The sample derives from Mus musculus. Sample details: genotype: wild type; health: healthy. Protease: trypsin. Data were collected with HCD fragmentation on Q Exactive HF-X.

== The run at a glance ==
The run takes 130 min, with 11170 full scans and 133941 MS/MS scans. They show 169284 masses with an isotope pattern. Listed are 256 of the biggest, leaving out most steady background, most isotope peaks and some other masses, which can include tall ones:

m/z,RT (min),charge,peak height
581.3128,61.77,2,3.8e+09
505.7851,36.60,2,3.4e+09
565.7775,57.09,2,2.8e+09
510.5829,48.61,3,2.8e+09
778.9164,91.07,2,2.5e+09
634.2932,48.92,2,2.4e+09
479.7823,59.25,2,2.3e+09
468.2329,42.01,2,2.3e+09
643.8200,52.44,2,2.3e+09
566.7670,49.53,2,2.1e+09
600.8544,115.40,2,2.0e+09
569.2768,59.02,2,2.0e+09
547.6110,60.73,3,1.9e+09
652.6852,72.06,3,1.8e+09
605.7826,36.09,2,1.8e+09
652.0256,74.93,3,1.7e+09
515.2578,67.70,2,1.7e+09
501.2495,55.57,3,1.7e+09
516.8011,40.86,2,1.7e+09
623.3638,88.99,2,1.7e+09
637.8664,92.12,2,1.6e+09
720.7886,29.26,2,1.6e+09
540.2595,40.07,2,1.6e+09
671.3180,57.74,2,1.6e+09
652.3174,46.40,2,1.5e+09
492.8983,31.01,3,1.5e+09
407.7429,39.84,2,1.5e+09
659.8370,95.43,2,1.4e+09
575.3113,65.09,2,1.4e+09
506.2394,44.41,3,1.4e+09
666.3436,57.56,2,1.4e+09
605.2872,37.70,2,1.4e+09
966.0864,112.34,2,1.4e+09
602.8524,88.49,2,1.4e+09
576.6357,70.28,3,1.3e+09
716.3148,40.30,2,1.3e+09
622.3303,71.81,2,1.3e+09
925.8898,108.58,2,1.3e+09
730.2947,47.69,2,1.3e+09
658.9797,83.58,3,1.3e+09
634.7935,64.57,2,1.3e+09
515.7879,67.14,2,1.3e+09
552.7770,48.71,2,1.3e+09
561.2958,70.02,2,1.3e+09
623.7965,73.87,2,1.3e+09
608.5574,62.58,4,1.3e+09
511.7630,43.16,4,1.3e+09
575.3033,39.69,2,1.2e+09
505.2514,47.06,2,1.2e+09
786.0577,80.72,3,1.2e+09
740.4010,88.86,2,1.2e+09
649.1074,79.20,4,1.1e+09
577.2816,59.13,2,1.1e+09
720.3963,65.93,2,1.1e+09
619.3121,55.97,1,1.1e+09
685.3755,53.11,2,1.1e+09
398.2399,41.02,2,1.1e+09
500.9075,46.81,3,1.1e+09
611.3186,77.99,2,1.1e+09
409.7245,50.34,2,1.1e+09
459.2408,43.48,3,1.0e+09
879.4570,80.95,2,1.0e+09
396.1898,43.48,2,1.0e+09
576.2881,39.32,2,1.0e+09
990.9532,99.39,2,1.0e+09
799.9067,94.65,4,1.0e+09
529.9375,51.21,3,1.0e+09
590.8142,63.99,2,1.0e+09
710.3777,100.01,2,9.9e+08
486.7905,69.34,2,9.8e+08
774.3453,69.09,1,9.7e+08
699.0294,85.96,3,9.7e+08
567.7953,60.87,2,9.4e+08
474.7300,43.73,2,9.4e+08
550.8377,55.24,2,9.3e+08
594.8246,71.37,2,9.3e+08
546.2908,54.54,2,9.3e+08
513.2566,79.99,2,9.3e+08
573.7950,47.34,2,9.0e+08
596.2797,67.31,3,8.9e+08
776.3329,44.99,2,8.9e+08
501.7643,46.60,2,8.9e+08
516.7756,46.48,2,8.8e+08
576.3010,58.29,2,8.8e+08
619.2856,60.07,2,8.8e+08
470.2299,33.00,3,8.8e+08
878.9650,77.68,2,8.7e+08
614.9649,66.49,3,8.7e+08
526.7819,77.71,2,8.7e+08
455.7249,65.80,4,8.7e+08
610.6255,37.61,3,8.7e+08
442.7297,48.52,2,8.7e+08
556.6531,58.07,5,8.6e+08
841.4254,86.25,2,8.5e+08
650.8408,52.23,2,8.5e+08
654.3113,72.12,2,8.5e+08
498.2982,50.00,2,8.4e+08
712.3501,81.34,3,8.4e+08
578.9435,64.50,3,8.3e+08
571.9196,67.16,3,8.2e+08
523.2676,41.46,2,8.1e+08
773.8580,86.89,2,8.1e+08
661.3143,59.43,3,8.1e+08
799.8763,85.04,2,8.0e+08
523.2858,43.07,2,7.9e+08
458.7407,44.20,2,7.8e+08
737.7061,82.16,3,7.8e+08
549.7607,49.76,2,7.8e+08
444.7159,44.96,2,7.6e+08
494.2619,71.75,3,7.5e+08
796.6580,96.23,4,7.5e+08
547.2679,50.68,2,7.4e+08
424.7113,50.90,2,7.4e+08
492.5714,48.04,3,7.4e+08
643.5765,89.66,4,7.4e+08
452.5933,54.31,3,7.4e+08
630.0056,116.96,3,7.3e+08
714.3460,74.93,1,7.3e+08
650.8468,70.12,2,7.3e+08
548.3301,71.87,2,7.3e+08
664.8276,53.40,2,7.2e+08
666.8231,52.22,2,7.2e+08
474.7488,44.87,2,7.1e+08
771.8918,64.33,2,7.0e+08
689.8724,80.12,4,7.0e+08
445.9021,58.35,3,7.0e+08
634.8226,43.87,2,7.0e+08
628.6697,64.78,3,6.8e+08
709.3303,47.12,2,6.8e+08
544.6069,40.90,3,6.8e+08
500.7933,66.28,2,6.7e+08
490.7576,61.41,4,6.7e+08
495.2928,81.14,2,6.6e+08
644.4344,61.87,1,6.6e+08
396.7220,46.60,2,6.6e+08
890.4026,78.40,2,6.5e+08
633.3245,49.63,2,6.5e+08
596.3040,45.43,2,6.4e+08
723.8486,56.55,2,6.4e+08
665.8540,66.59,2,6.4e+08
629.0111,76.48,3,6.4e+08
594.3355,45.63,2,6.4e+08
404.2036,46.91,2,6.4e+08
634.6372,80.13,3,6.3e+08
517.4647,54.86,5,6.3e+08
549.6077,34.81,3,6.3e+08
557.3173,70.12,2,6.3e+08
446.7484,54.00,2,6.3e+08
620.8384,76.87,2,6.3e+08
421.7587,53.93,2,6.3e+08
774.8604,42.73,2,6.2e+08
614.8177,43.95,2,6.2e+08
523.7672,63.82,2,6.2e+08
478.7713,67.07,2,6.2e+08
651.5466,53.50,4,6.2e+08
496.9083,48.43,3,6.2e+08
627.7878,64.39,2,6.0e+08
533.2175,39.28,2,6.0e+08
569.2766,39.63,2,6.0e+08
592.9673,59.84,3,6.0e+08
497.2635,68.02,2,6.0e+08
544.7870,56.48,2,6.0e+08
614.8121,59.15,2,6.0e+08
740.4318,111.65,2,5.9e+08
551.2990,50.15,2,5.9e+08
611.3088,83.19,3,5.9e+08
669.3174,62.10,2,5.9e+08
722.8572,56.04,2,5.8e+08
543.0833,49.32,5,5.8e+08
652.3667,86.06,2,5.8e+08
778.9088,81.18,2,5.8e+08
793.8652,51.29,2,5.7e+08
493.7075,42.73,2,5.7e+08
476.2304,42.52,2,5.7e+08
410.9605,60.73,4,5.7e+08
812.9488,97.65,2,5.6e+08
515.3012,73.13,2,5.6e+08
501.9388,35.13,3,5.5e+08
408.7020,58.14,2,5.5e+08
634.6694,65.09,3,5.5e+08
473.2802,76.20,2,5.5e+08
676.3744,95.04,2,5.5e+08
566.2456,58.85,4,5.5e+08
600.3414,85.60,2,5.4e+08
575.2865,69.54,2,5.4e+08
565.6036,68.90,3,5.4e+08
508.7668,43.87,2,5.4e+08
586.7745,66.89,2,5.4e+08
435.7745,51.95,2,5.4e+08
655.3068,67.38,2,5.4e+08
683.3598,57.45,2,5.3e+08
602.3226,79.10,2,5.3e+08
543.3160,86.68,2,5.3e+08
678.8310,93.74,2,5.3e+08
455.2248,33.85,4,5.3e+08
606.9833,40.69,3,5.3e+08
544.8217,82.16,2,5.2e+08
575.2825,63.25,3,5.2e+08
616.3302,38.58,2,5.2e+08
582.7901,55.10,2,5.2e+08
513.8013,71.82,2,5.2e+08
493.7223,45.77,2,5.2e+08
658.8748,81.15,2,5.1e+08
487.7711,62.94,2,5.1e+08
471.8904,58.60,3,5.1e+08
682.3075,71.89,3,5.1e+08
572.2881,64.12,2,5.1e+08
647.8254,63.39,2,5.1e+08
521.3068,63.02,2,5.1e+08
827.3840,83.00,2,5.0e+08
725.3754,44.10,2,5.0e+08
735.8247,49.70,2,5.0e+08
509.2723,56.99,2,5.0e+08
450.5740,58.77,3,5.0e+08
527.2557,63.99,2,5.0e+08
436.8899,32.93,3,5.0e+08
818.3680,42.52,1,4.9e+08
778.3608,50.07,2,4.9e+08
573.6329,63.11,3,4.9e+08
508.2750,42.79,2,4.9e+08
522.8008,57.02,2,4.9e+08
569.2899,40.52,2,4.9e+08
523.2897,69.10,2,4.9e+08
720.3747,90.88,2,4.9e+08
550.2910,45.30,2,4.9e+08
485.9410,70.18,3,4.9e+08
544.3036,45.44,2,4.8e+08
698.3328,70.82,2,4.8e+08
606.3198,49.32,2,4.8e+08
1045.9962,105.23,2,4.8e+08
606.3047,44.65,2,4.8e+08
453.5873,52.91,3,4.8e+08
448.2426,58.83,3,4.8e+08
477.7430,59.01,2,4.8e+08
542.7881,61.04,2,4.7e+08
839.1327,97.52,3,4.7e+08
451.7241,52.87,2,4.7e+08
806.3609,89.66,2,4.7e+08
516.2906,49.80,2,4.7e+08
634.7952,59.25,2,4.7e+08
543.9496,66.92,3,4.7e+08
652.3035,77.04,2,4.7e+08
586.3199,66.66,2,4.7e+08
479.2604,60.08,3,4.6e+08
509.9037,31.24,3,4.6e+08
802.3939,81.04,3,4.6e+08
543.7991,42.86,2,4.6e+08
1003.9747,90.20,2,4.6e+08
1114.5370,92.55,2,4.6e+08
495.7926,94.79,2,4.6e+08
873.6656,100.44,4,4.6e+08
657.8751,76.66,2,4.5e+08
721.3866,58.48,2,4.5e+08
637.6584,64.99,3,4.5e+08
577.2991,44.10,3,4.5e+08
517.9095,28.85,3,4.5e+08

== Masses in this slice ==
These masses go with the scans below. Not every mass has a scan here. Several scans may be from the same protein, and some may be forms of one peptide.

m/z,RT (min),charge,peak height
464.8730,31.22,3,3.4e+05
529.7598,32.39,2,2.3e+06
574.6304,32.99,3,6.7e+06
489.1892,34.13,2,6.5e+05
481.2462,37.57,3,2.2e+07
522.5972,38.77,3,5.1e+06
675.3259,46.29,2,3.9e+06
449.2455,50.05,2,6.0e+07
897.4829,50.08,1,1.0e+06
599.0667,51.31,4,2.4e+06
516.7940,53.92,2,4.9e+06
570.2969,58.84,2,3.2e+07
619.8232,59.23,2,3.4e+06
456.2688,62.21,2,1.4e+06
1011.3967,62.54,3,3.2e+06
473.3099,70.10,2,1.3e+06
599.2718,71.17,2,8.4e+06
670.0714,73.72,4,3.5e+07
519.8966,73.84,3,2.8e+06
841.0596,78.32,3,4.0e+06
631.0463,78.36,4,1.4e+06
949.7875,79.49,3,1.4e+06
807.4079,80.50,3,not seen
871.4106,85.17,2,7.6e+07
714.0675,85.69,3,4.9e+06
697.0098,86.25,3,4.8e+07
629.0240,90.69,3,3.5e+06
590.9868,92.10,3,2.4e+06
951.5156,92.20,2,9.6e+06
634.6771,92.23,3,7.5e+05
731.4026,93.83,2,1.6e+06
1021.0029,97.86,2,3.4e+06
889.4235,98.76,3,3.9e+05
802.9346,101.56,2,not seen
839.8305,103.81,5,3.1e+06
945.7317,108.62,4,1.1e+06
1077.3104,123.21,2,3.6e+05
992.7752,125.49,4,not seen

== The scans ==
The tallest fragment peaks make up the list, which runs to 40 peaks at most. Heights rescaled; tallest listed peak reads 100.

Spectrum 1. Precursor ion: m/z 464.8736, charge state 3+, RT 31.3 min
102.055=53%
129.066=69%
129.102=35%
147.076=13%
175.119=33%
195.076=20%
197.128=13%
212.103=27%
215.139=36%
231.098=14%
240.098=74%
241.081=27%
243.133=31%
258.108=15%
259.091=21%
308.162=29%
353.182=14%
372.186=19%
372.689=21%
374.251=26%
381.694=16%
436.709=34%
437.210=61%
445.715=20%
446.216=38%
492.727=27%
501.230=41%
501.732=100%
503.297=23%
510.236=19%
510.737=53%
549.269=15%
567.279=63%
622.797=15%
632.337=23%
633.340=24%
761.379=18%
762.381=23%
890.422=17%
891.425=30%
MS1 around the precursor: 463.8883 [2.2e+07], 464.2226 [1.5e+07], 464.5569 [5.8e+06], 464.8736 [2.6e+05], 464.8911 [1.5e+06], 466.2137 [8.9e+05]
Peaks accounted for: 175.119 y_1 +R, 762.381 y_6, 381.694 y_6++, 891.425 y_7 +E, 446.216 y_7++, 510.737 y_8++ +E, 259.091 b_2 +EE, 372.689 y_6-H2O++, 437.210 y_7-H2O++, 501.732 y_8-H2O++, 241.081 b_2-H2O, 102.055 a_1, 231.098 a_2
Candidates, best first: {"EENEEKQAMER": "99%"}

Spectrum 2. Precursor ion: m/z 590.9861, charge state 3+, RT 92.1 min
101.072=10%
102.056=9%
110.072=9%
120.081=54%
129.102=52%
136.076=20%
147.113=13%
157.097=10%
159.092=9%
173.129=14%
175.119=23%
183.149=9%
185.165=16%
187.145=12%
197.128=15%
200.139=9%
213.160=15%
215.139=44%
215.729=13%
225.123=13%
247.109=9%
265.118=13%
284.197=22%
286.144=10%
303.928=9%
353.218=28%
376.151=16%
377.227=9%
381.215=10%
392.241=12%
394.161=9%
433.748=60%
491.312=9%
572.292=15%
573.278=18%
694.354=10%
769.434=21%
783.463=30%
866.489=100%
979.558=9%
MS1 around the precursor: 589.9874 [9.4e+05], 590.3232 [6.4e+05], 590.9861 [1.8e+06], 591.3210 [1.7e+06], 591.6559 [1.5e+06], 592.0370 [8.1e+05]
Peaks accounted for: 147.113 y_1 +K, 769.434 y_6, 866.489 y_7 +P, 433.748 y_7++, 129.102 y_1-H2O, 225.123 b_2-H2O, 381.215 b_4-H2O, 102.056 a_1, 215.139 a_2, 157.097 internal-GV, 247.109 internal-YT-H2O, 265.118 internal-YT, 376.151 internal-EYT-H2O, 394.161 internal-EYT, 101.072 Imm-Q, 110.072 Imm-H, 120.081 Imm-F, 136.076 Imm-Y
Candidates, best first: {"ELGVEYTLPPLHFQK": "90%"}

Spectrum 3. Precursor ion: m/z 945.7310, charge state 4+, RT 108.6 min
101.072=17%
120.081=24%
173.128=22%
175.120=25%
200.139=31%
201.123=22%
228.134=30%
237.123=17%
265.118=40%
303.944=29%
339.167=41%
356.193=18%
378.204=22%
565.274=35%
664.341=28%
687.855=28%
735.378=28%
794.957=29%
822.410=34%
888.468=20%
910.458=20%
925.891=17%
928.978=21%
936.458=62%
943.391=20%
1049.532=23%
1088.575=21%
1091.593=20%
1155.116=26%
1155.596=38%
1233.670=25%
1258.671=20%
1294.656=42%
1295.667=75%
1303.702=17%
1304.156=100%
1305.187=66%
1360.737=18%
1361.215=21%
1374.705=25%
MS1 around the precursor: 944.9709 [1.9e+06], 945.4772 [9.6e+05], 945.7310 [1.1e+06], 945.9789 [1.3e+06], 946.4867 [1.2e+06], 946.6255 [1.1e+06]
Peaks accounted for: 175.120 y_1 +R, 565.274 y_4 +FQD, 664.341 y_5 +V, 735.378 y_6 +A, 822.410 y_7 +S, 936.458 y_8 +N, 1049.532 y_9 +L, 1374.705 y_12 +PDL, 687.855 y_12++, 1091.593 y_19++, 1360.737 y_24++, 228.134 b_2 +QV, 356.193 b_3 +Q, 1295.667 y_23-NH3++, 339.167 b_3-NH3, 101.072 a_1, 200.139 a_2, 120.081 Imm-F
Candidates, best first: {"QVQVDC[Carbamidomethyl]AC[Carbamidomethyl]VLPAQEPHLHPLLPDLLNSAVFQDR": "90%"}

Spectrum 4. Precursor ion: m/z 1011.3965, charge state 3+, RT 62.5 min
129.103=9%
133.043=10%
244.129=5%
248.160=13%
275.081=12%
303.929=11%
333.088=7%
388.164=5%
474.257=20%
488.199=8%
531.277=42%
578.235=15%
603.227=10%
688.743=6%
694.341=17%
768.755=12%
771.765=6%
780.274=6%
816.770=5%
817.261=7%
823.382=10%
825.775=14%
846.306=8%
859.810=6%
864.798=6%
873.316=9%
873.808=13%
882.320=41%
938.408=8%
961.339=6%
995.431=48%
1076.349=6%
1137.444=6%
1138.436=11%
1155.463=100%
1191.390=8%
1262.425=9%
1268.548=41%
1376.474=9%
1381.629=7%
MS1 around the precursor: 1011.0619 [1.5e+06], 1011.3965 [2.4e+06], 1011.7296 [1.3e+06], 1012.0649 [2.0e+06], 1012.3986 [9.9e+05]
Peaks accounted for: none made
Candidates, best first: not identified

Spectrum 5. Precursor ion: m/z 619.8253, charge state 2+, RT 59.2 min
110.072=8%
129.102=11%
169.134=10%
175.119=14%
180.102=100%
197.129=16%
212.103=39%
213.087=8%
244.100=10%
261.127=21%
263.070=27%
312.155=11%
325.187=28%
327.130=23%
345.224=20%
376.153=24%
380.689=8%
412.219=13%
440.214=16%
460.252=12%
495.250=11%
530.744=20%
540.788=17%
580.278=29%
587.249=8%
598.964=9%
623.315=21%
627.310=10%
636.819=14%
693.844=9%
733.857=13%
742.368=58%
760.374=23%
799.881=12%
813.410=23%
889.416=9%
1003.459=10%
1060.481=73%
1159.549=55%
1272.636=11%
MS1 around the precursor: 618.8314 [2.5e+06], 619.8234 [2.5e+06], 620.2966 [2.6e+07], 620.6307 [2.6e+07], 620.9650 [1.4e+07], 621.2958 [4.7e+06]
Peaks accounted for: 175.119 y_1 +R, 627.310 y_5, 813.410 y_7 +SV, 540.788 y_10++ +PGL, 495.250 b_6-H2O
Candidates, best first: {"TGPGLSVTSYTR": "90%"}
Another precursor seems to contribute: IM[Oxidation]DPNIVGNEHYDVAR [z=3] - 261.127 b_2, 345.224 y_3, 376.153 b_3, 460.252 y_4, 587.249 b_5, 623.315 y_5, 760.374 y_6, 889.416 y_7, 1003.459 y_8, 1060.481 y_9, 1159.549 y_10, 1272.636 y_11

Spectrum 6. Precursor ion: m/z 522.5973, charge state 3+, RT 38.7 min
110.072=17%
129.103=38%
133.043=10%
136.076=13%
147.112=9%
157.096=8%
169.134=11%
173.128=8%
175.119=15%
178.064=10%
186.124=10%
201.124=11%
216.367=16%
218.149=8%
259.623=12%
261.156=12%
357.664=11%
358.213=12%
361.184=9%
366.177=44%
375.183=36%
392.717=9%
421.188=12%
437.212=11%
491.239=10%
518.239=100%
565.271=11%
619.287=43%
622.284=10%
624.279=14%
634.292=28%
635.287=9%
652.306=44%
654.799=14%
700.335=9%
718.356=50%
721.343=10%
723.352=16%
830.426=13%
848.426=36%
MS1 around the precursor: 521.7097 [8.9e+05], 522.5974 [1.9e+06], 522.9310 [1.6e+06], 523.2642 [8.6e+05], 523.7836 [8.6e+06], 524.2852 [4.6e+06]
Peaks accounted for: 147.112 y_1 +K, 261.156 y_2 +N, 421.188 y_3 +C[Carbamidomethyl], 518.239 y_4 +P, 259.623 y_4++, 619.287 y_5 +T, 718.356 y_6 +V, 437.212 b_4, 565.271 b_5 +Q, 652.306 b_6 +S, 375.183 b_7++ +P, 848.426 b_8 +V, 129.103 y_1-H2O, 634.292 b_6-H2O, 366.177 b_7-H2O++, 173.128 internal-VT-CO, 201.124 internal-VT, 110.072 Imm-H, 133.043 Imm-C(cam)
Candidates, best first: {"ELHGQSPVVTPC[Carbamidomethyl]NK": "99%"}

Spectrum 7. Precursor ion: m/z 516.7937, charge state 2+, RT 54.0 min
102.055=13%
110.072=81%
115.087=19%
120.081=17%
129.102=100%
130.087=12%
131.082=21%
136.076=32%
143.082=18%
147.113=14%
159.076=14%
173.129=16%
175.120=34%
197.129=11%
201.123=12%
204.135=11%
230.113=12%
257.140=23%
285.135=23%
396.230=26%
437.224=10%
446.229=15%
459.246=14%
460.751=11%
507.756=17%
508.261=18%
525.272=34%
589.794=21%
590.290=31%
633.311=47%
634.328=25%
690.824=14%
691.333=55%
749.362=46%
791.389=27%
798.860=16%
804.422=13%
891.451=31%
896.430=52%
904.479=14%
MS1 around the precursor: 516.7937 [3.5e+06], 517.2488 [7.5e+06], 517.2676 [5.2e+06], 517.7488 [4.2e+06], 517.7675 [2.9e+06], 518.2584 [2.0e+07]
Peaks accounted for: 147.113 y_1 +K, 204.135 y_2 +G, 791.389 y_7, 904.479 y_8 +L, 129.102 y_1-H2O, 130.087 y_1-NH3, 102.055 Imm-E
Candidates, best first: {"KLIDEMVGK": "90%"}
Another precursor seems to contribute: AASLTMHFR [z=2] - 143.082 b_2, 175.120 y_1, 230.113 b_3, 459.246 y_3, 590.290 y_4, 691.333 y_5, 804.422 y_6, 891.451 y_7

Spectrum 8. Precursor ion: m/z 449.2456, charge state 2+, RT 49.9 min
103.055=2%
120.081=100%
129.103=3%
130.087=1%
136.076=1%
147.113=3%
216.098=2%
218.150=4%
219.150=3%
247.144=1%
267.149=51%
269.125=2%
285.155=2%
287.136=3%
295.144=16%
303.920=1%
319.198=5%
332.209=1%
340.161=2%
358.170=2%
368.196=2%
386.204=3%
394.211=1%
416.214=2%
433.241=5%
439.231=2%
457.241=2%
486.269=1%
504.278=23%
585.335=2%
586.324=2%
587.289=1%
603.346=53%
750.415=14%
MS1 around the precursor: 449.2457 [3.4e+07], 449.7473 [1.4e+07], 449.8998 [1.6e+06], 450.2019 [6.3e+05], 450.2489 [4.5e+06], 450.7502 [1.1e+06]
Peaks accounted for: 147.113 y_1 +K, 218.150 y_2 +A, 319.198 y_3 +T, 433.241 y_4 +N, 504.278 y_5 +A, 603.346 y_6 +V, 750.415 y_7 +F, 295.144 b_2 +FF, 394.211 b_3 +V, 129.103 y_1-H2O, 130.087 y_1-NH3, 416.214 y_4-NH3, 486.269 y_5-H2O, 585.335 y_6-H2O, 586.324 y_6-NH3, 267.149 a_2, 216.098 internal-NT, 219.150 internal-FV-CO, 247.144 internal-FV, 269.125 internal-ANT-H2O, 285.155 internal-VAN, 287.136 internal-ANT, 358.170 internal-ANTA, 386.204 internal-VANT, 120.081 Imm-F
Candidates, best first: {"FFVANTAK": "99%"}

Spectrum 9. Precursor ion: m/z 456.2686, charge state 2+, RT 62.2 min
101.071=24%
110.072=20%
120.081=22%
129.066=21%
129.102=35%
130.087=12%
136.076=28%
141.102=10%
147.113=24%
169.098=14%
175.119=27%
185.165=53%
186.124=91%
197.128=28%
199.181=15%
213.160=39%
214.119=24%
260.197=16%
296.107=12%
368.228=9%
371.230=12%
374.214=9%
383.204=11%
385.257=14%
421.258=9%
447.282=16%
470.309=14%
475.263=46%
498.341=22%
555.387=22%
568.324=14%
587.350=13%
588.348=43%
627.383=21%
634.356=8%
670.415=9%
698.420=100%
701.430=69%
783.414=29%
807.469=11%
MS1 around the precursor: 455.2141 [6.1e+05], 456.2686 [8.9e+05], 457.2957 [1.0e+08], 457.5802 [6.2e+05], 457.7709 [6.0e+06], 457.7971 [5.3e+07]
Peaks accounted for: 175.119 y_1 +R, 385.257 y_3 +PL, 498.341 y_4 +L, 627.383 y_5 +E, 698.420 y_6 +A, 214.119 b_2 +NV, 368.228 y_3-NH3, 186.124 a_2
Candidates, best first: {"NVAELPLR": "99%"}

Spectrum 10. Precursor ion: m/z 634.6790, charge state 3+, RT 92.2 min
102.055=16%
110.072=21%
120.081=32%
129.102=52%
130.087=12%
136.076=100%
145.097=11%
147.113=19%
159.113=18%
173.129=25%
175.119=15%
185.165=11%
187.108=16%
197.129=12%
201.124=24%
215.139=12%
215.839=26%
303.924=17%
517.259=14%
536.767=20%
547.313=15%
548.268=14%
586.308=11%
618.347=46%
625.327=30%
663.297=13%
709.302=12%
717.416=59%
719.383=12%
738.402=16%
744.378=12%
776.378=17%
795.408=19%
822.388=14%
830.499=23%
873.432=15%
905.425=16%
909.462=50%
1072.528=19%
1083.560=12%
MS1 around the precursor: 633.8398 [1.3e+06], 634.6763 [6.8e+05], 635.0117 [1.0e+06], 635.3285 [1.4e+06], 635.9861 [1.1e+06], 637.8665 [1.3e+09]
Peaks accounted for: 147.113 y_1 +K, 547.313 y_5, 618.347 y_6 +A, 717.416 y_7 +V, 830.499 y_8 +L, 738.402 b_6, 795.408 b_7 +G, 909.462 b_8 +N, 1072.528 b_9 +Y, 536.767 b_9++, 129.102 y_1-H2O, 130.087 y_1-NH3, 201.124 y_2-NH3, 102.055 Imm-E, 120.081 Imm-F, 136.076 Imm-Y
Candidates, best first: {"RAFYSLGNYLVASEIAK": "99%"}

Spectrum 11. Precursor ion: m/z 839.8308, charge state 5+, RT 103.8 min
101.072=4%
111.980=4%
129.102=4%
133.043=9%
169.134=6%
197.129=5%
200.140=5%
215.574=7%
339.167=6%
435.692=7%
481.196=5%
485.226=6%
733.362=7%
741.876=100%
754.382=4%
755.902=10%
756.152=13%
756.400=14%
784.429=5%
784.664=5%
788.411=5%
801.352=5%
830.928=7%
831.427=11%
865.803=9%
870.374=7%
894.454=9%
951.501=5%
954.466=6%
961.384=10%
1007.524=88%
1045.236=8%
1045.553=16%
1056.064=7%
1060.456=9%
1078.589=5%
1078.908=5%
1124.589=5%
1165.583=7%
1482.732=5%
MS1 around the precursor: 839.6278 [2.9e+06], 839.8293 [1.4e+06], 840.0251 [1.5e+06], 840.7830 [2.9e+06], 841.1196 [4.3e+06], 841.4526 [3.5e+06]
Peaks accounted for: 788.411 y_14++, 894.454 y_16++ +PD, 1007.524 y_18++ +LL, 1056.064 y_19++ +P, 1124.589 y_20++ +H, 865.803 y_23+++ +PHL, 951.501 y_25+++ +QE, 1045.236 y_28+++ +LPA, 801.352 b_7, 961.384 b_8 +C[Carbamidomethyl], 1060.456 b_9 +V, 339.167 b_3-NH3, 101.072 a_1, 200.140 a_2, 133.043 Imm-C(cam)
Candidates, best first: {"QVQVDC[Carbamidomethyl]AC[Carbamidomethyl]VLPAQEPHLHPLLPDLLNSAVFQDRDAAR as its M+2 isotope": "90%"}

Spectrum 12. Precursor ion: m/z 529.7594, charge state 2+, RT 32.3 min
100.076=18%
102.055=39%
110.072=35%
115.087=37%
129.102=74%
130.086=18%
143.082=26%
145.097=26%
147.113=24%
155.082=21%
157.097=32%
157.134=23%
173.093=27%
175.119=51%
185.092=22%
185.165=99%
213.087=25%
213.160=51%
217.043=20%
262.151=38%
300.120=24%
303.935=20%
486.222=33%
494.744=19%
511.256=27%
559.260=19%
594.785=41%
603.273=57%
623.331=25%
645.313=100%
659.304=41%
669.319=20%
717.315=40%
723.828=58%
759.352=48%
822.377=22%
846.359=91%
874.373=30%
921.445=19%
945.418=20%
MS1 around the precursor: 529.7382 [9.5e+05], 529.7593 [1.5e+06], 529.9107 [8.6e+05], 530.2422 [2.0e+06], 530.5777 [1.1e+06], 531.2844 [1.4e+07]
Peaks accounted for: 175.119 y_1 +R, 262.151 y_2 +S, 603.273 y_5 +PED, 717.315 y_6 +N, 846.359 y_7 +E, 945.418 y_8 +V, 213.160 b_2 +IV, 185.165 a_2, 102.055 Imm-E
Candidates, best first: {"IVENPEDSR": "99%"}

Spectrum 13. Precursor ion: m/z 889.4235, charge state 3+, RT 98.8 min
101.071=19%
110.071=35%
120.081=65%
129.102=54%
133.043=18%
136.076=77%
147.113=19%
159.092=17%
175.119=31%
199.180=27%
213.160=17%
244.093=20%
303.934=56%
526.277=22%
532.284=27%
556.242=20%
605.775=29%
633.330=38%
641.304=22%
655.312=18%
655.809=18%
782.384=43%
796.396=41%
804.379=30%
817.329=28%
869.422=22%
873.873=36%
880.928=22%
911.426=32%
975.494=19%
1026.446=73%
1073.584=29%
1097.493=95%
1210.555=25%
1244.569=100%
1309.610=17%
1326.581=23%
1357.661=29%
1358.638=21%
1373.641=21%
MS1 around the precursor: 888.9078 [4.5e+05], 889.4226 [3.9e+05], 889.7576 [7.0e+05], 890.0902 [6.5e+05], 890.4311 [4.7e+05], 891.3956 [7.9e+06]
Peaks accounted for: 175.119 y_1 +R, 532.284 y_5, 633.330 y_6 +T, 796.396 y_7 +Y, 911.426 y_8 +D, 1026.446 y_9 +D, 1097.493 y_10 +A, 1244.569 y_11 +F, 1357.661 y_12 +L, 556.242 b_9++, 1210.555 b_10 +V, 605.775 b_10++, 1309.610 b_11 +V, 655.312 b_11++, 869.422 b_15-H2O++, 101.071 a_1, 213.160 internal-LV, 120.081 Imm-F, 133.043 Imm-C(cam), 136.076 Imm-Y, 655.809 b_11++ 13C
Candidates, best first: {"QKYSDESC[Carbamidomethyl]LVVLFADDYTTANAR": "99%"}

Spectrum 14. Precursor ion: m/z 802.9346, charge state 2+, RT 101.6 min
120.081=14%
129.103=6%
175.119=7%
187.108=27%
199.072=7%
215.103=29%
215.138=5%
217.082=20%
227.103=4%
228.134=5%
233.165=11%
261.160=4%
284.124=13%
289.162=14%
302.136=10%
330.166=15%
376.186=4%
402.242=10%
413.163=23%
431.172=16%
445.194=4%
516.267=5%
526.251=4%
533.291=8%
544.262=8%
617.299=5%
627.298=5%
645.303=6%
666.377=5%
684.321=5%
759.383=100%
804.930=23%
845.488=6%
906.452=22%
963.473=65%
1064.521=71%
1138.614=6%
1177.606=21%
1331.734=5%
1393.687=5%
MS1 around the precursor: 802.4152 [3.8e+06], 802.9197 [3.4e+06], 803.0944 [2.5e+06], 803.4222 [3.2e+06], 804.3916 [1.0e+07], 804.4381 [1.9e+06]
Peaks accounted for: none made
Candidates, best first: not identified

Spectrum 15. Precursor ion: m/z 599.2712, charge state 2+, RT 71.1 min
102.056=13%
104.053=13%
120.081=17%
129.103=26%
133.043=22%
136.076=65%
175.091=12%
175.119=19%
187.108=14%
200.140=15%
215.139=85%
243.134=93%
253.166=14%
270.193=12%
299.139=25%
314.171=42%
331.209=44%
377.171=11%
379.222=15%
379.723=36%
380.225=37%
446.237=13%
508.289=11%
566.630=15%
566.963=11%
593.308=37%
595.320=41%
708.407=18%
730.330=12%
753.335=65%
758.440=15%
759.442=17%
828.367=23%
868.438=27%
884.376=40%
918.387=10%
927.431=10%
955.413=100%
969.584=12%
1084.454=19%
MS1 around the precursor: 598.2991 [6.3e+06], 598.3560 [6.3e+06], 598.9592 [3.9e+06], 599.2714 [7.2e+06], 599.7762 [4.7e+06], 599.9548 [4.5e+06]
Peaks accounted for: 175.119 y_1 +R, 331.209 y_3 +GV, 446.237 y_4 +D, 593.308 y_5 +F, 753.335 y_6 +C[Carbamidomethyl], 377.171 y_6++, 884.376 y_7 +M, 955.413 y_8 +A, 1084.454 y_9 +E, 243.134 b_2 +LE, 314.171 b_3 +A, 215.139 a_2, 102.056 Imm-E, 104.053 Imm-M, 120.081 Imm-F, 133.043 Imm-C(cam)
Candidates, best first: {"LEAMC[Carbamidomethyl]FDGVR": "99%"}

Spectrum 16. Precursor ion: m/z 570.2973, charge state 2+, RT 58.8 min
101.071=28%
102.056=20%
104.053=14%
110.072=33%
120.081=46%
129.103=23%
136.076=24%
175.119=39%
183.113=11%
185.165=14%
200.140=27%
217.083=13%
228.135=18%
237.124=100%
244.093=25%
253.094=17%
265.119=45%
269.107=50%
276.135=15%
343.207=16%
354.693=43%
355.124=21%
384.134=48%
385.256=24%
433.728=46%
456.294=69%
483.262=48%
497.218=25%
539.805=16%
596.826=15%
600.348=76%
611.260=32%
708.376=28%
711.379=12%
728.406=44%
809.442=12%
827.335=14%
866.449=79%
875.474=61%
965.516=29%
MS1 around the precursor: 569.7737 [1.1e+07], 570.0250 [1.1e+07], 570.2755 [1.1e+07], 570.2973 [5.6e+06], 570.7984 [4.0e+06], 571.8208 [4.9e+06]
Peaks accounted for: 175.119 y_1 +R, 343.207 y_3 +PA, 456.294 y_4 +L, 600.348 y_6 +GS, 728.406 y_7 +Q, 875.474 y_8 +F, 265.119 b_2 +TY, 711.379 y_7-NH3, 237.124 a_2, 276.135 internal-FQ, 101.071 Imm-Q, 120.081 Imm-F, 136.076 Imm-Y
Candidates, best first: {"TYFQGSLPAR": "99%"}
Another precursor seems to contribute: MHDLNTDQENLVGTHDAPIR [z=4] - 269.107 b_2, 384.134 b_3, 385.256 y_3, 497.218 b_4, 611.260 b_5, 708.376 y_6, 827.335 b_7, 866.449 y_8, 965.516 y_9

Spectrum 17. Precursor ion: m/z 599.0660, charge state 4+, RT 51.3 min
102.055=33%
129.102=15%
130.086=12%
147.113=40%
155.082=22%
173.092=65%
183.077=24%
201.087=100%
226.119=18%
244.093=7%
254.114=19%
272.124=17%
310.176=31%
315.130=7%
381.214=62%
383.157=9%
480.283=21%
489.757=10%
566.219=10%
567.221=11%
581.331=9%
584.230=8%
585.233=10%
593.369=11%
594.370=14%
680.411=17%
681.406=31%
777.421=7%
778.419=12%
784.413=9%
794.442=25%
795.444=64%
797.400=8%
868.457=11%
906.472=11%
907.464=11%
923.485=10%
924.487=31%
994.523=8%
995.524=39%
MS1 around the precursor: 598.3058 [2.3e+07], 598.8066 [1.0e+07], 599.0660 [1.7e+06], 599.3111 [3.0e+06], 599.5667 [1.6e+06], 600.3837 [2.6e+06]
Peaks accounted for: 147.113 y_1 +K, 310.176 y_2 +Y, 381.214 y_3 +A, 480.283 y_4 +V, 995.524 y_9, 201.087 b_2 +EA, 129.102 y_1-H2O, 130.086 y_1-NH3, 489.757 y_9-NH3++, 183.077 b_2-H2O, 102.055 a_1, 173.092 a_2, 155.082 internal-PG, 226.119 internal-APG
Candidates, best first: {"EAKKEVTLAPGASDSVTMPVAYK as its M+1 isotope": "75%"}

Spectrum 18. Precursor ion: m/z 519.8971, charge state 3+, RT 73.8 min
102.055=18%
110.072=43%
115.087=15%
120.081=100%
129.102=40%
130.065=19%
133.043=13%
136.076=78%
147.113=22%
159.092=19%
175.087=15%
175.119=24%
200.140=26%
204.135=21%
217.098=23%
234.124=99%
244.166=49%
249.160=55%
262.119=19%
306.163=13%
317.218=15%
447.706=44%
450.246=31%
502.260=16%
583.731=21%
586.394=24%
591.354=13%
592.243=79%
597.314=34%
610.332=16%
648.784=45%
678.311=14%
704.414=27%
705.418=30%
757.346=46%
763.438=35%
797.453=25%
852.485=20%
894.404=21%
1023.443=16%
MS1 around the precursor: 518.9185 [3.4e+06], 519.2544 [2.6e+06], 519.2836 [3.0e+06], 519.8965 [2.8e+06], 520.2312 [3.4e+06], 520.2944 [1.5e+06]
Peaks accounted for: 175.119 y_1 +R, 450.246 y_4 +GAF, 597.314 y_5 +F, 757.346 y_6 +C[Carbamidomethyl], 894.404 y_7 +H, 447.706 y_7++, 1023.443 y_8 +E, 592.243 y_9++ +C[Carbamidomethyl], 648.784 y_10++ +I, 262.119 b_2 +NF, 583.731 y_9-NH3++, 234.124 a_2, 102.055 Imm-E, 110.072 Imm-H, 120.081 Imm-F, 133.043 Imm-C(cam)
Candidates, best first: {"NFIC[Carbamidomethyl]EHC[Carbamidomethyl]FGAFR": "99%"}

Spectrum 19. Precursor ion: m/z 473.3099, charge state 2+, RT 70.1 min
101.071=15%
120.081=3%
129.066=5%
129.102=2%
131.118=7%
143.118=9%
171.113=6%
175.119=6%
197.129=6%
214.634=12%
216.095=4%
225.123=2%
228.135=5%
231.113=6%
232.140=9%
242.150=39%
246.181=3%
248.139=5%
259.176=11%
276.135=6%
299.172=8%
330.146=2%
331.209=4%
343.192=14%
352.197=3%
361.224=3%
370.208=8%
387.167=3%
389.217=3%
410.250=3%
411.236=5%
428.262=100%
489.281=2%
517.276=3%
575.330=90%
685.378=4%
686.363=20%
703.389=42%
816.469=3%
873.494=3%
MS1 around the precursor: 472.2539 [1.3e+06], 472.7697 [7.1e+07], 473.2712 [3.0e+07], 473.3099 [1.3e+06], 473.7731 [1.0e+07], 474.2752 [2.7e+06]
Peaks accounted for: none made
Candidates, best first: no reliable match

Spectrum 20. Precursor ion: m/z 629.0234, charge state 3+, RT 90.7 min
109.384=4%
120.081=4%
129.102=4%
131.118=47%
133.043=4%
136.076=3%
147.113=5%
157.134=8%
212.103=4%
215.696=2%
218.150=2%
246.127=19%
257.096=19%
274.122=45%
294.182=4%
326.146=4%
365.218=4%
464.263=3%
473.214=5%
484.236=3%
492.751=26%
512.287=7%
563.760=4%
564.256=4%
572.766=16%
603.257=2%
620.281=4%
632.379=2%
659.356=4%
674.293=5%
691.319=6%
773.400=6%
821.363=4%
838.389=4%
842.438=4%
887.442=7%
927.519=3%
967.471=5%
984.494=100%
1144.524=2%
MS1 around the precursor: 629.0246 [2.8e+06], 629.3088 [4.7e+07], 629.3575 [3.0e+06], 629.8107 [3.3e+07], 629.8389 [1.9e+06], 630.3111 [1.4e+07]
Peaks accounted for: 218.150 y_2 +KA, 632.379 y_6, 842.438 b_8, 120.081 Imm-F
Candidates, best first: {"GSRVEIEAIAVQGPFIKA": "60%"}
Another precursor seems to contribute: IC[Carbamidomethyl]PNNFFAFK [z=2] - 147.113 y_1, 274.122 b_2, 294.182 y_2, 365.218 y_3, 512.287 y_4, 659.356 y_5, 773.400 y_6, 887.442 y_7, 984.494 y_8, 1144.524 y_9

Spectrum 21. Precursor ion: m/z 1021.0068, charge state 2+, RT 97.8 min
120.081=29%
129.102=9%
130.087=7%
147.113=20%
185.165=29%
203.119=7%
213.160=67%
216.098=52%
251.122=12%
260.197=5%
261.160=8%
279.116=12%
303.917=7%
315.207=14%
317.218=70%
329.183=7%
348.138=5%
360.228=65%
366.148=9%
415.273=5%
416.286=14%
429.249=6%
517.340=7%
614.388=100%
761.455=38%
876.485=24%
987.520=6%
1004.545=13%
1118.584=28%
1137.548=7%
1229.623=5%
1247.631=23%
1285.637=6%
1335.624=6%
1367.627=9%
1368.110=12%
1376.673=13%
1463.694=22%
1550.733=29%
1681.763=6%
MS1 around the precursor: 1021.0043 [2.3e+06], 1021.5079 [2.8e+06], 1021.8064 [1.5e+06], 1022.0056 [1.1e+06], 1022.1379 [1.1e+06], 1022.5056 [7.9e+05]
Peaks accounted for: 147.113 y_1 +K, 260.197 y_2 +L, 317.218 y_3 +G, 416.286 y_4 +V, 517.340 y_5 +T, 614.388 y_6 +P, 761.455 y_7 +F, 876.485 y_8 +D, 1004.545 y_9 +Q, 1118.584 y_10 +N, 1247.631 y_11 +E, 1376.673 y_12 +E, 1463.694 y_13 +S, 1550.733 y_14 +S, 1681.763 y_15 +M, 213.160 b_2 +VL, 360.228 b_3 +F, 129.102 y_1-H2O, 130.087 y_1-NH3, 987.520 y_9-NH3, 1229.623 y_11-H2O, 185.165 a_2, 251.122 internal-FM-CO, 261.160 internal-LF, 279.116 internal-FM, 348.138 internal-FMS-H2O, 366.148 internal-FMS, 120.081 Imm-F
Candidates, best first: {"VLFMSSEENQDFPTVGLK": "99%"}

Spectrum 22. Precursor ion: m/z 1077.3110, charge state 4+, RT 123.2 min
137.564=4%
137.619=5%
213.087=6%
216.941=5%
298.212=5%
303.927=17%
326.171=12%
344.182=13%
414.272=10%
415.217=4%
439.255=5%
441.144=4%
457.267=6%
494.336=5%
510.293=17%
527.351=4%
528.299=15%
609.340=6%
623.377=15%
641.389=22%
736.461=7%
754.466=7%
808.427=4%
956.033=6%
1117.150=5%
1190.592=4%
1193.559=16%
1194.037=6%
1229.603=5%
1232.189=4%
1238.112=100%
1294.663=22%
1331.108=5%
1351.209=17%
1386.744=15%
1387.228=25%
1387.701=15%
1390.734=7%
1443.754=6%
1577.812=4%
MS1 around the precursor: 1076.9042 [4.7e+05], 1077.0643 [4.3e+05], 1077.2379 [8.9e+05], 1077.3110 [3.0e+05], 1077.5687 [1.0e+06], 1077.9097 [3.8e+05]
Peaks accounted for: 609.340 y_5, 1117.150 y_20++, 213.087 b_2 +N[Deamidated]P, 1193.559 b_12
Candidates, best first: {"N[Deamidated]PHGYGPVSPSVSFVTESDNPLLVVRPPGGEPIWIPFAFK as its M+1 isotope": "45%", "NPHGYGPVSPSVSFVTESDN[Deamidated]PLLVVRPPGGEPIWIPFAFK as its M+1 isotope": "10%", "NPHGYGPVSPSVSFVTESDNPLLVVRPPGGEPIWIPFAFK as its M+2 isotope": "5%"}

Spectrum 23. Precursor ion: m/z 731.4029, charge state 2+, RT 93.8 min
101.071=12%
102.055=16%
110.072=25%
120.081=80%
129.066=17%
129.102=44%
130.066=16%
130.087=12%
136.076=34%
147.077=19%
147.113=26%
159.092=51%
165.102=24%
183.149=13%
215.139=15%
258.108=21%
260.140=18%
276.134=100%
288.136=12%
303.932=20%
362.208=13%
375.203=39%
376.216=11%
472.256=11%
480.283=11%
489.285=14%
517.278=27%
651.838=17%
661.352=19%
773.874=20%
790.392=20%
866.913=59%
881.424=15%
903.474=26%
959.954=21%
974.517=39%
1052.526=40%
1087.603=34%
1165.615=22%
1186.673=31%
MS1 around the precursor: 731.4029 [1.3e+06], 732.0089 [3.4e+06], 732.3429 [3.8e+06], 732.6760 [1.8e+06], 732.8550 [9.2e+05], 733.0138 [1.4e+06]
Peaks accounted for: 147.113 y_1 +K, 376.216 y_4 +ATG, 661.352 y_7 +GLD, 790.392 y_8 +E, 903.474 y_9 +I, 974.517 y_10 +A, 1087.603 y_11 +I, 1186.673 y_12 +V, 276.134 b_2 +FQ, 375.203 b_3 +V, 129.102 y_1-H2O, 130.087 y_1-NH3, 101.071 Imm-Q, 102.055 Imm-E, 120.081 Imm-F
Candidates, best first: {"FQVIAIEGLDATGK": "99%"}

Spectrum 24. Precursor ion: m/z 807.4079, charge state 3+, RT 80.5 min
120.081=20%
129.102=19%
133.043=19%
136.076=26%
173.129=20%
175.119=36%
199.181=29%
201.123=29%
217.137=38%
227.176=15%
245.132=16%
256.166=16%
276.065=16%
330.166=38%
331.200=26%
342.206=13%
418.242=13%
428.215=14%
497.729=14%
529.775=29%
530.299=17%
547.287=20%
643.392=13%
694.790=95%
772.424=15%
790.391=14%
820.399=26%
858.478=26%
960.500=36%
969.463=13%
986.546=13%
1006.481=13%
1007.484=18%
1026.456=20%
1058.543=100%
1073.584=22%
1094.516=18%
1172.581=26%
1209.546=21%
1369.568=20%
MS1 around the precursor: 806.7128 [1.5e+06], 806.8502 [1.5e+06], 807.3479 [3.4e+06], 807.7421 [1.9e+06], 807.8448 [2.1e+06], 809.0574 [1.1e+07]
Peaks accounted for: 175.119 y_1 +R, 530.299 y_4 +NQI, 643.392 y_5 +I, 858.478 y_7 +SQ, 986.546 y_8 +Q, 120.081 Imm-F, 133.043 Imm-C(cam), 136.076 Imm-Y
Candidates, best first: {"KLSVAC[Carbamidomethyl]FYGGTSYQSQINQIR": "90%"}
Another precursor seems to contribute: LLDAQLSTGGIVDPSK [z=2] - 227.176 b_2, 331.200 y_3, 342.206 b_3, 772.424 y_8, 960.500 y_10, 1073.584 y_11

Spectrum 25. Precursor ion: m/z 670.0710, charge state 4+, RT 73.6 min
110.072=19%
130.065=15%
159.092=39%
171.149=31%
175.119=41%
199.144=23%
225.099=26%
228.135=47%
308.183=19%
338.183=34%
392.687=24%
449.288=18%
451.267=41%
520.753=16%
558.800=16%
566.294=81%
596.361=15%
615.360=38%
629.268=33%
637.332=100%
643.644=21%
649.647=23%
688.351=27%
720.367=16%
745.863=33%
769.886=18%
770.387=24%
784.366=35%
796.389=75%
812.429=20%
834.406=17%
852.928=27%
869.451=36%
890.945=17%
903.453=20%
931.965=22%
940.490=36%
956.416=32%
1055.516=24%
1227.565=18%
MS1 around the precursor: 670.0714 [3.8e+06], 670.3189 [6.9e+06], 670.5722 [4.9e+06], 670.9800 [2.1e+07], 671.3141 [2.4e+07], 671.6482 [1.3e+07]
Peaks accounted for: 175.119 y_1 +R, 615.360 y_5, 308.183 y_5++, 558.800 y_9++, 688.351 y_11++ +C[Carbamidomethyl]V, 745.863 y_12++ +D, 796.389 y_13++ +T, 852.928 y_14++ +L, 903.453 y_15++ +T, 931.965 y_16++ +G, 225.099 b_2 +SH, 629.268 b_5 +FEQ, 110.072 Imm-H, 159.092 Imm-W
Candidates, best first: {"SHFEQWGTLTDC[Carbamidomethyl]VVMRDPNTKR": "99%"}

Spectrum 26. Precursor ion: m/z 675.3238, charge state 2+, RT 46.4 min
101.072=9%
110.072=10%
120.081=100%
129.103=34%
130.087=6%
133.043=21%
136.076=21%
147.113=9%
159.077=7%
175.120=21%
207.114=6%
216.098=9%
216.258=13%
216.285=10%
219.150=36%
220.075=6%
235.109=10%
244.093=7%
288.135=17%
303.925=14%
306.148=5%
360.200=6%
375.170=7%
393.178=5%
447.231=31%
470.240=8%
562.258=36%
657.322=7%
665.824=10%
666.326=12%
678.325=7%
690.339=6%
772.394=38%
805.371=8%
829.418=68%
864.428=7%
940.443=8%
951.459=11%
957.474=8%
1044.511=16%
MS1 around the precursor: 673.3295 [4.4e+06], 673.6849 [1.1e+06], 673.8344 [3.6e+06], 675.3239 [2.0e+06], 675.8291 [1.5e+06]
Peaks accounted for: 175.120 y_1 +R, 360.200 y_3 +AN, 447.231 y_4 +S, 562.258 y_5 +N[Deamidated], 772.394 y_7 +PI, 829.418 y_8 +G, 957.474 y_9 +Q, 1044.511 y_10 +S, 159.077 b_2 +AS, 306.148 b_3 +F, 393.178 b_4 +S, 940.443 y_9-NH3, 470.240 y_9-H2O++, 288.135 b_3-H2O, 375.170 b_4-H2O, 666.326 precursor-H2O++, 207.114 internal-SF-CO, 216.098 internal-SQ, 235.109 internal-SF, 101.072 Imm-Q, 120.081 Imm-F
Candidates, best first: {"ASFSQGPIN[Deamidated]SANR": "98%"}

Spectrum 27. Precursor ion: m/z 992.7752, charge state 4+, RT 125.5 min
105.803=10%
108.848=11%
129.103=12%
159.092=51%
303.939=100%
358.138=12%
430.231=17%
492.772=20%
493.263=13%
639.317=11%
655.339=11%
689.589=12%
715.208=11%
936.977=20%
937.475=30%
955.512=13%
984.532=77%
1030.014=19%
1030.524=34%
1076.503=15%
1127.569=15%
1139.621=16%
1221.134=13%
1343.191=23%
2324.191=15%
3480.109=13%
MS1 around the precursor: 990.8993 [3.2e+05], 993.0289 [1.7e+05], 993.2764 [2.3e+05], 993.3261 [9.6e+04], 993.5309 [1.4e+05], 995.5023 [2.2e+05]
Peaks accounted for: 430.231 y_4, 984.532 y_9, 492.772 y_9++, 955.512 y_17++, 1127.569 y_29+++, 936.977 b_16++, 1030.014 b_17++ +W, 1343.191 b_23++, 129.103 y_1-H2O, 159.092 Imm-W, 937.475 b_16++ 13C, 1030.524 b_17++ 13C
Candidates, best first: {"KNTPFLYDLVMTHALQWPSLTVQ[Deamidated]WLPEVTKPEGK": "45%", "KN[Deamidated]TPFLYDLVMTHALQWPSLTVQWLPEVTKPEGK": "10%"}

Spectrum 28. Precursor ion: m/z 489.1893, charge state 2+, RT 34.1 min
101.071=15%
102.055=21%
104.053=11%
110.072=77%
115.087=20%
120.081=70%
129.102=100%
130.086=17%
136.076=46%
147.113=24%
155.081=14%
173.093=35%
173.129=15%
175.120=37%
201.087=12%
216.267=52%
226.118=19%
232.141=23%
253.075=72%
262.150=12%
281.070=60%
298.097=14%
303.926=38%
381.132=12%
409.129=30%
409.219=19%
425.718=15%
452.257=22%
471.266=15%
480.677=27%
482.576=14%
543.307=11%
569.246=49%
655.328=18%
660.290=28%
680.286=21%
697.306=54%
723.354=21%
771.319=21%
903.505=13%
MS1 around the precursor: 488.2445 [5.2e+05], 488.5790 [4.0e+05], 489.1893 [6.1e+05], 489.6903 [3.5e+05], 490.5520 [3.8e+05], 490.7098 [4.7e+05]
Peaks accounted for: 175.120 y_1 +R, 262.150 y_2 +S, 409.219 y_3 +F, 569.246 y_4 +C[Carbamidomethyl], 697.306 y_5 +Q, 281.070 b_2 +C[Pyro-carbamidomethyl]H, 409.129 b_3 +Q, 680.286 y_5-NH3, 253.075 a_2, 381.132 a_3, 480.677 precursor-NH3++, 101.071 Imm-Q, 110.072 Imm-H, 120.081 Imm-F
Candidates, best first: {"C[Pyro-carbamidomethyl]HQC[Carbamidomethyl]FSR": "75%"}

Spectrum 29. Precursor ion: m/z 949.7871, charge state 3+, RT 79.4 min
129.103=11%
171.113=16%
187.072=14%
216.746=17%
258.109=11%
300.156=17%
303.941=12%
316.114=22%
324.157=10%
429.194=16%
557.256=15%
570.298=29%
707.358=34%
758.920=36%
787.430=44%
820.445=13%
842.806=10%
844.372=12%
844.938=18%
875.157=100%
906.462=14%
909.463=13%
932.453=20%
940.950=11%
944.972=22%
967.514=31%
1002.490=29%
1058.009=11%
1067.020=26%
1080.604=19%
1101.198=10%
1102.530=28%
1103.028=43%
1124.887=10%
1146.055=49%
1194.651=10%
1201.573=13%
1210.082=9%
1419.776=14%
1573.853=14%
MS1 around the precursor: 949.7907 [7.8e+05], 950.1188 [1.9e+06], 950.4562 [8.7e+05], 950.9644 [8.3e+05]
Peaks accounted for: 570.298 y_6, 707.358 y_7 +H, 820.445 y_8 +I, 967.514 y_9 +F, 1080.604 y_10 +L, 1419.776 y_13 +PEL, 758.920 y_14++ +P, 1573.853 y_15 +G, 787.430 y_15++, 844.938 y_16++ +D, 909.463 y_17++ +E, 944.972 y_18++ +A, 1002.490 y_19++ +D, 1067.020 y_20++ +E, 1102.530 y_21++ +A, 1146.055 y_22++ +S, 1210.082 y_23++ +Q, 171.113 b_2 +IG, 300.156 b_3 +E, 429.194 b_4 +E, 557.256 b_5 +Q, 844.372 b_8 +SAE, 129.103 y_1-H2O, 1058.009 y_20-H2O++, 1201.573 y_23-NH3++, 187.072 internal-GE, 258.109 internal-EQ, 316.114 internal-GEE, 324.157 internal-PPE, 1103.028 y_21++ 13C
Candidates, best first: {"IGEEQSAEDAEDGPPELLFIHGGHTAK": "99%"}

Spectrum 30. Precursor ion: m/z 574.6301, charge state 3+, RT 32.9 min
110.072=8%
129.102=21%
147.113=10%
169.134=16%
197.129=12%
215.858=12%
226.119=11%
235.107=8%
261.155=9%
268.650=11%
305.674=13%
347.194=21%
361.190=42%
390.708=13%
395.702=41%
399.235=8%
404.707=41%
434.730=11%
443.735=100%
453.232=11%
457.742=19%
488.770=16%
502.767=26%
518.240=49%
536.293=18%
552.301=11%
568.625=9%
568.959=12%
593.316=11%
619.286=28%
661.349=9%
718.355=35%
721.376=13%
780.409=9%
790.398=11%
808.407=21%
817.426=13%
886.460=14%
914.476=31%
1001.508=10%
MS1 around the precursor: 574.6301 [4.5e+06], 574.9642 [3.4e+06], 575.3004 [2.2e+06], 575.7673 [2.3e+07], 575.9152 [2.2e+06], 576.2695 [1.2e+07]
Against scan 6, the neutral mass is about 156.10 Da heavier. Shared peaks include that scan's y_1, y_2, y_4, y_5 and y_6. Moved by the same mass, divided by the ion's charge: that scan's b_4 to 593.316 (b_5 here), b_5 to 721.376 (b_6 here), b_6 to 808.407 (b_7 here), b_7++ to 453.232 (b_8++ here).
Peaks accounted for: 147.113 y_1 +K, 261.155 y_2 +N, 518.240 y_4 +PC[Carbamidomethyl], 619.286 y_5 +T, 718.355 y_6 +V, 817.426 y_7 +V, 914.476 y_8 +P, 457.742 y_8++, 1001.508 y_9 +S, 399.235 b_3 +REL, 536.293 b_4 +H, 268.650 b_4++, 593.316 b_5 +G, 721.376 b_6 +Q, 361.190 b_6++, 808.407 b_7 +S, 404.707 b_7++, 453.232 b_8++ +P, 502.767 b_9++ +V, 552.301 b_10++ +V, 129.102 y_1-H2O, 790.398 b_7-H2O, 395.702 b_7-H2O++, 780.409 a_7, 568.625 precursor-H2O+++, 568.959 precursor-NH3+++, 169.134 internal-PV-CO, 197.129 internal-PV, 110.072 Imm-H
Candidates, best first: {"RELHGQSPVVTPC[Carbamidomethyl]NK": "99%"}

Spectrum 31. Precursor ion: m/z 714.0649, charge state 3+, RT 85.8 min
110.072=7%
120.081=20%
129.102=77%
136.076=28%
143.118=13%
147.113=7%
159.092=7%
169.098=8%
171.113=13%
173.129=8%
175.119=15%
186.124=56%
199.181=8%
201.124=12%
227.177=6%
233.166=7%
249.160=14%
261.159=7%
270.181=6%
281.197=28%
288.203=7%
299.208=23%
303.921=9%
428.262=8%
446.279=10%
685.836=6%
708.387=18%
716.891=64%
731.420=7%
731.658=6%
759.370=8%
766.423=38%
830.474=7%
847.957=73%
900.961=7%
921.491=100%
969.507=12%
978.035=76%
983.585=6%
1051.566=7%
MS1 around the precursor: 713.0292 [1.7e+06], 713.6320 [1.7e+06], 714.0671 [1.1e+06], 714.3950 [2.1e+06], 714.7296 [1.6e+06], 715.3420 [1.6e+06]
Peaks accounted for: 175.119 y_1 +R, 288.203 y_2 +L, 1051.566 y_9, 716.891 y_12++ +PQR, 766.423 y_13++ +V, 921.491 y_15++ +FY, 978.035 y_16++ +L, 186.124 b_2 +GK, 299.208 b_3 +L, 446.279 b_4 +F, 847.957 b_14++, 169.098 b_2-NH3, 281.197 b_3-H2O, 428.262 b_4-H2O, 708.387 precursor-NH3+++, 143.118 internal-LG-CO, 171.113 internal-LG, 233.166 internal-LF-CO, 261.159 internal-LF, 120.081 Imm-F, 136.076 Imm-Y
Candidates, best first: {"GKLFYVPQRPYMTLGTLR": "99%"}

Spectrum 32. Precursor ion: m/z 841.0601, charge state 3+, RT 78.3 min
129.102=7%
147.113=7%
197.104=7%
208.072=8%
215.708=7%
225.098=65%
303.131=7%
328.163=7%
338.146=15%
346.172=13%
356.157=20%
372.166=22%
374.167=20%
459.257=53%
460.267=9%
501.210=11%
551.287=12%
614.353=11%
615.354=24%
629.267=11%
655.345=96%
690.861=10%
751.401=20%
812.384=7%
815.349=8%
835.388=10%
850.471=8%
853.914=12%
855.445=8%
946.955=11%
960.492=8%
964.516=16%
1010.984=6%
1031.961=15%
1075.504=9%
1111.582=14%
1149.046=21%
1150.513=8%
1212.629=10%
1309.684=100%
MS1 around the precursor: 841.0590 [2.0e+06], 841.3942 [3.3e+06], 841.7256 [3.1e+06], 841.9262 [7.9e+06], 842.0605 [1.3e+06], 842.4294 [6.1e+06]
Against scan 25, the neutral mass is about 156.10 Da lighter. Shared peaks include that scan's b_2 and b_5. Moved by the same mass, divided by the ion's charge: that scan's y_5 to 459.257 (y_4 here), y_16++ to 853.914 (y_15++ here).
Peaks accounted for: 147.113 y_1 +K, 459.257 y_4 +PNT, 960.492 y_8, 853.914 y_15++, 946.955 y_16++ +W, 1010.984 y_17++ +Q, 1075.504 y_18++ +E, 1149.046 y_19++ +F, 225.098 b_2 +SH, 372.166 b_3 +F, 501.210 b_4 +E, 629.267 b_5 +Q, 815.349 b_6 +W, 1031.961 b_17++, 129.102 y_1-H2O, 197.104 a_2, 835.388 precursor-NH3+++
Candidates, best first: {"SHFEQWGTLTDC[Carbamidomethyl]VVMRDPNTK": "90%"}
Another precursor seems to contribute: STGGAPTFNVTVTMTAK [z=2] - 303.131 b_4, 374.167 b_5, 551.287 y_5, 751.401 y_7, 850.471 y_8, 964.516 y_9, 1111.582 y_10, 1212.629 y_11, 1309.684 y_12

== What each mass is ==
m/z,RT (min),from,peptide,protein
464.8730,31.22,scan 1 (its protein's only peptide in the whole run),EENEEKQAMER,Pikfyve (rests on one peptide)
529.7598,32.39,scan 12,IVENPEDSR,Mrps15
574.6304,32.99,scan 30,RELHGQSPVVTPC[Carbamidomethyl]NK,Cpsf6
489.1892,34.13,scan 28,C[Pyro-carbamidomethyl]HQC[Carbamidomethyl]FSR (uncertain),"Znf740, if the peptide is right"
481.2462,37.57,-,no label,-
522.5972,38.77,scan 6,ELHGQSPVVTPC[Carbamidomethyl]NK,Cpsf6
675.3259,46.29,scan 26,ASFSQGPIN[Deamidated]SANR,Lypla1
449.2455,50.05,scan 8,FFVANTAK,Suclg2
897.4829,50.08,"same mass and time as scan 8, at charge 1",FFVANTAK,Suclg2
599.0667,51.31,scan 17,EAKKEVTLAPGASDSVTMPVAYK as its M+1 isotope (uncertain),-
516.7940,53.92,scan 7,KLIDEMVGK,Rp2
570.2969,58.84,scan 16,TYFQGSLPAR,Rida
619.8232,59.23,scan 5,TGPGLSVTSYTR,Cd177
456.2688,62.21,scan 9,NVAELPLR,Cd177
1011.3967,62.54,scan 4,no label,-
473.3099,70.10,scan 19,no label,-
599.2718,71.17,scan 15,LEAMC[Carbamidomethyl]FDGVR,Eif1a
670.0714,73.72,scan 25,SHFEQWGTLTDC[Carbamidomethyl]VVMRDPNTKR,Hnrnpa1
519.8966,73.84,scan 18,NFIC[Carbamidomethyl]EHC[Carbamidomethyl]FGAFR,Znf740
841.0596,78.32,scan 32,SHFEQWGTLTDC[Carbamidomethyl]VVMRDPNTK,Hnrnpa1
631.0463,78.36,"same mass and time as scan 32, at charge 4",SHFEQWGTLTDC[Carbamidomethyl]VVMRDPNTK,Hnrnpa1
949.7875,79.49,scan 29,IGEEQSAEDAEDGPPELLFIHGGHTAK,Rbbp7
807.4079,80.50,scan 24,KLSVAC[Carbamidomethyl]FYGGTSYQSQINQIR,Ddx50
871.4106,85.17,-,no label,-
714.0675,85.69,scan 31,GKLFYVPQRPYMTLGTLR,Abcd3
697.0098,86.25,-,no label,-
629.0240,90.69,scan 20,GSRVEIEAIAVQGPFIKA (uncertain),"Rida, if the peptide is right"
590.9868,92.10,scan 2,ELGVEYTLPPLHFQK,Mrps15
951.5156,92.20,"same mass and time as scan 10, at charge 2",RAFYSLGNYLVASEIAK,Cmpk2
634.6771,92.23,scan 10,RAFYSLGNYLVASEIAK,Cmpk2
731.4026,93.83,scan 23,FQVIAIEGLDATGK,Cmpk2
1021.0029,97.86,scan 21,VLFMSSEENQDFPTVGLK,C1galt1
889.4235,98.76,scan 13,QKYSDESC[Carbamidomethyl]LVVLFADDYTTANAR,Rp2
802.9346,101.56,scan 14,no label,-
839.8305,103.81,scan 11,QVQVDC[Carbamidomethyl]AC[Carbamidomethyl]VLPAQEPHLHPLLPDLLNSAVFQDRDAAR as its M+2 isotope,Cmpk2
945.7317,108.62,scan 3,QVQVDC[Carbamidomethyl]AC[Carbamidomethyl]VLPAQEPHLHPLLPDLLNSAVFQDR,Cmpk2
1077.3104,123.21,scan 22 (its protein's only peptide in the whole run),N[Deamidated]PHGYGPVSPSVSFVTESDNPLLVVRPPGGEPIWIPFAFK as its M+1 isotope (only a guess),"Fndc1, if the peptide is right (rests on one peptide)"
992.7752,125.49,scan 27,KNTPFLYDLVMTHALQWPSLTVQ[Deamidated]WLPEVTKPEGK (only a guess),"Rbbp7, if the peptide is right"

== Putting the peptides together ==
- Scans 2 and 12: 2 peptides of Small ribosomal subunit protein uS15m (Mrps15, Q9DC71). These scans cover residues 116-124 and 185-199 of its 258 residues.
- Scans 3, 10, 11 and 23: 4 peptides of UMP-CMP kinase 2, mitochondrial (Cmpk2, Q3U5Q7). These scans cover residues 184-220, 252-265 and 304-320 of its 447 residues.
- Scans 5 and 9: 2 peptides of CD177 antigen (Cd177, Q8R2S8). These scans cover residues 34-41 and 469-480 of its 817 residues.
- Scans 6 and 30: 2 peptides of Cleavage and polyadenylation specificity factor subunit 6 (Cpsf6, Q6NVF9). These scans cover residues 147-161 of its 551 residues.
- Scans 7 and 13: 2 peptides of Protein XRP2 (Rp2, Q9EPK2). These scans cover residues 226-257 of its 347 residues.
- Scans 25 and 32: 2 peptides of Heterogeneous nuclear ribonucleoprotein A1 (Hnrnpa1, P49312). These scans cover residues 32-53 of its 320 residues.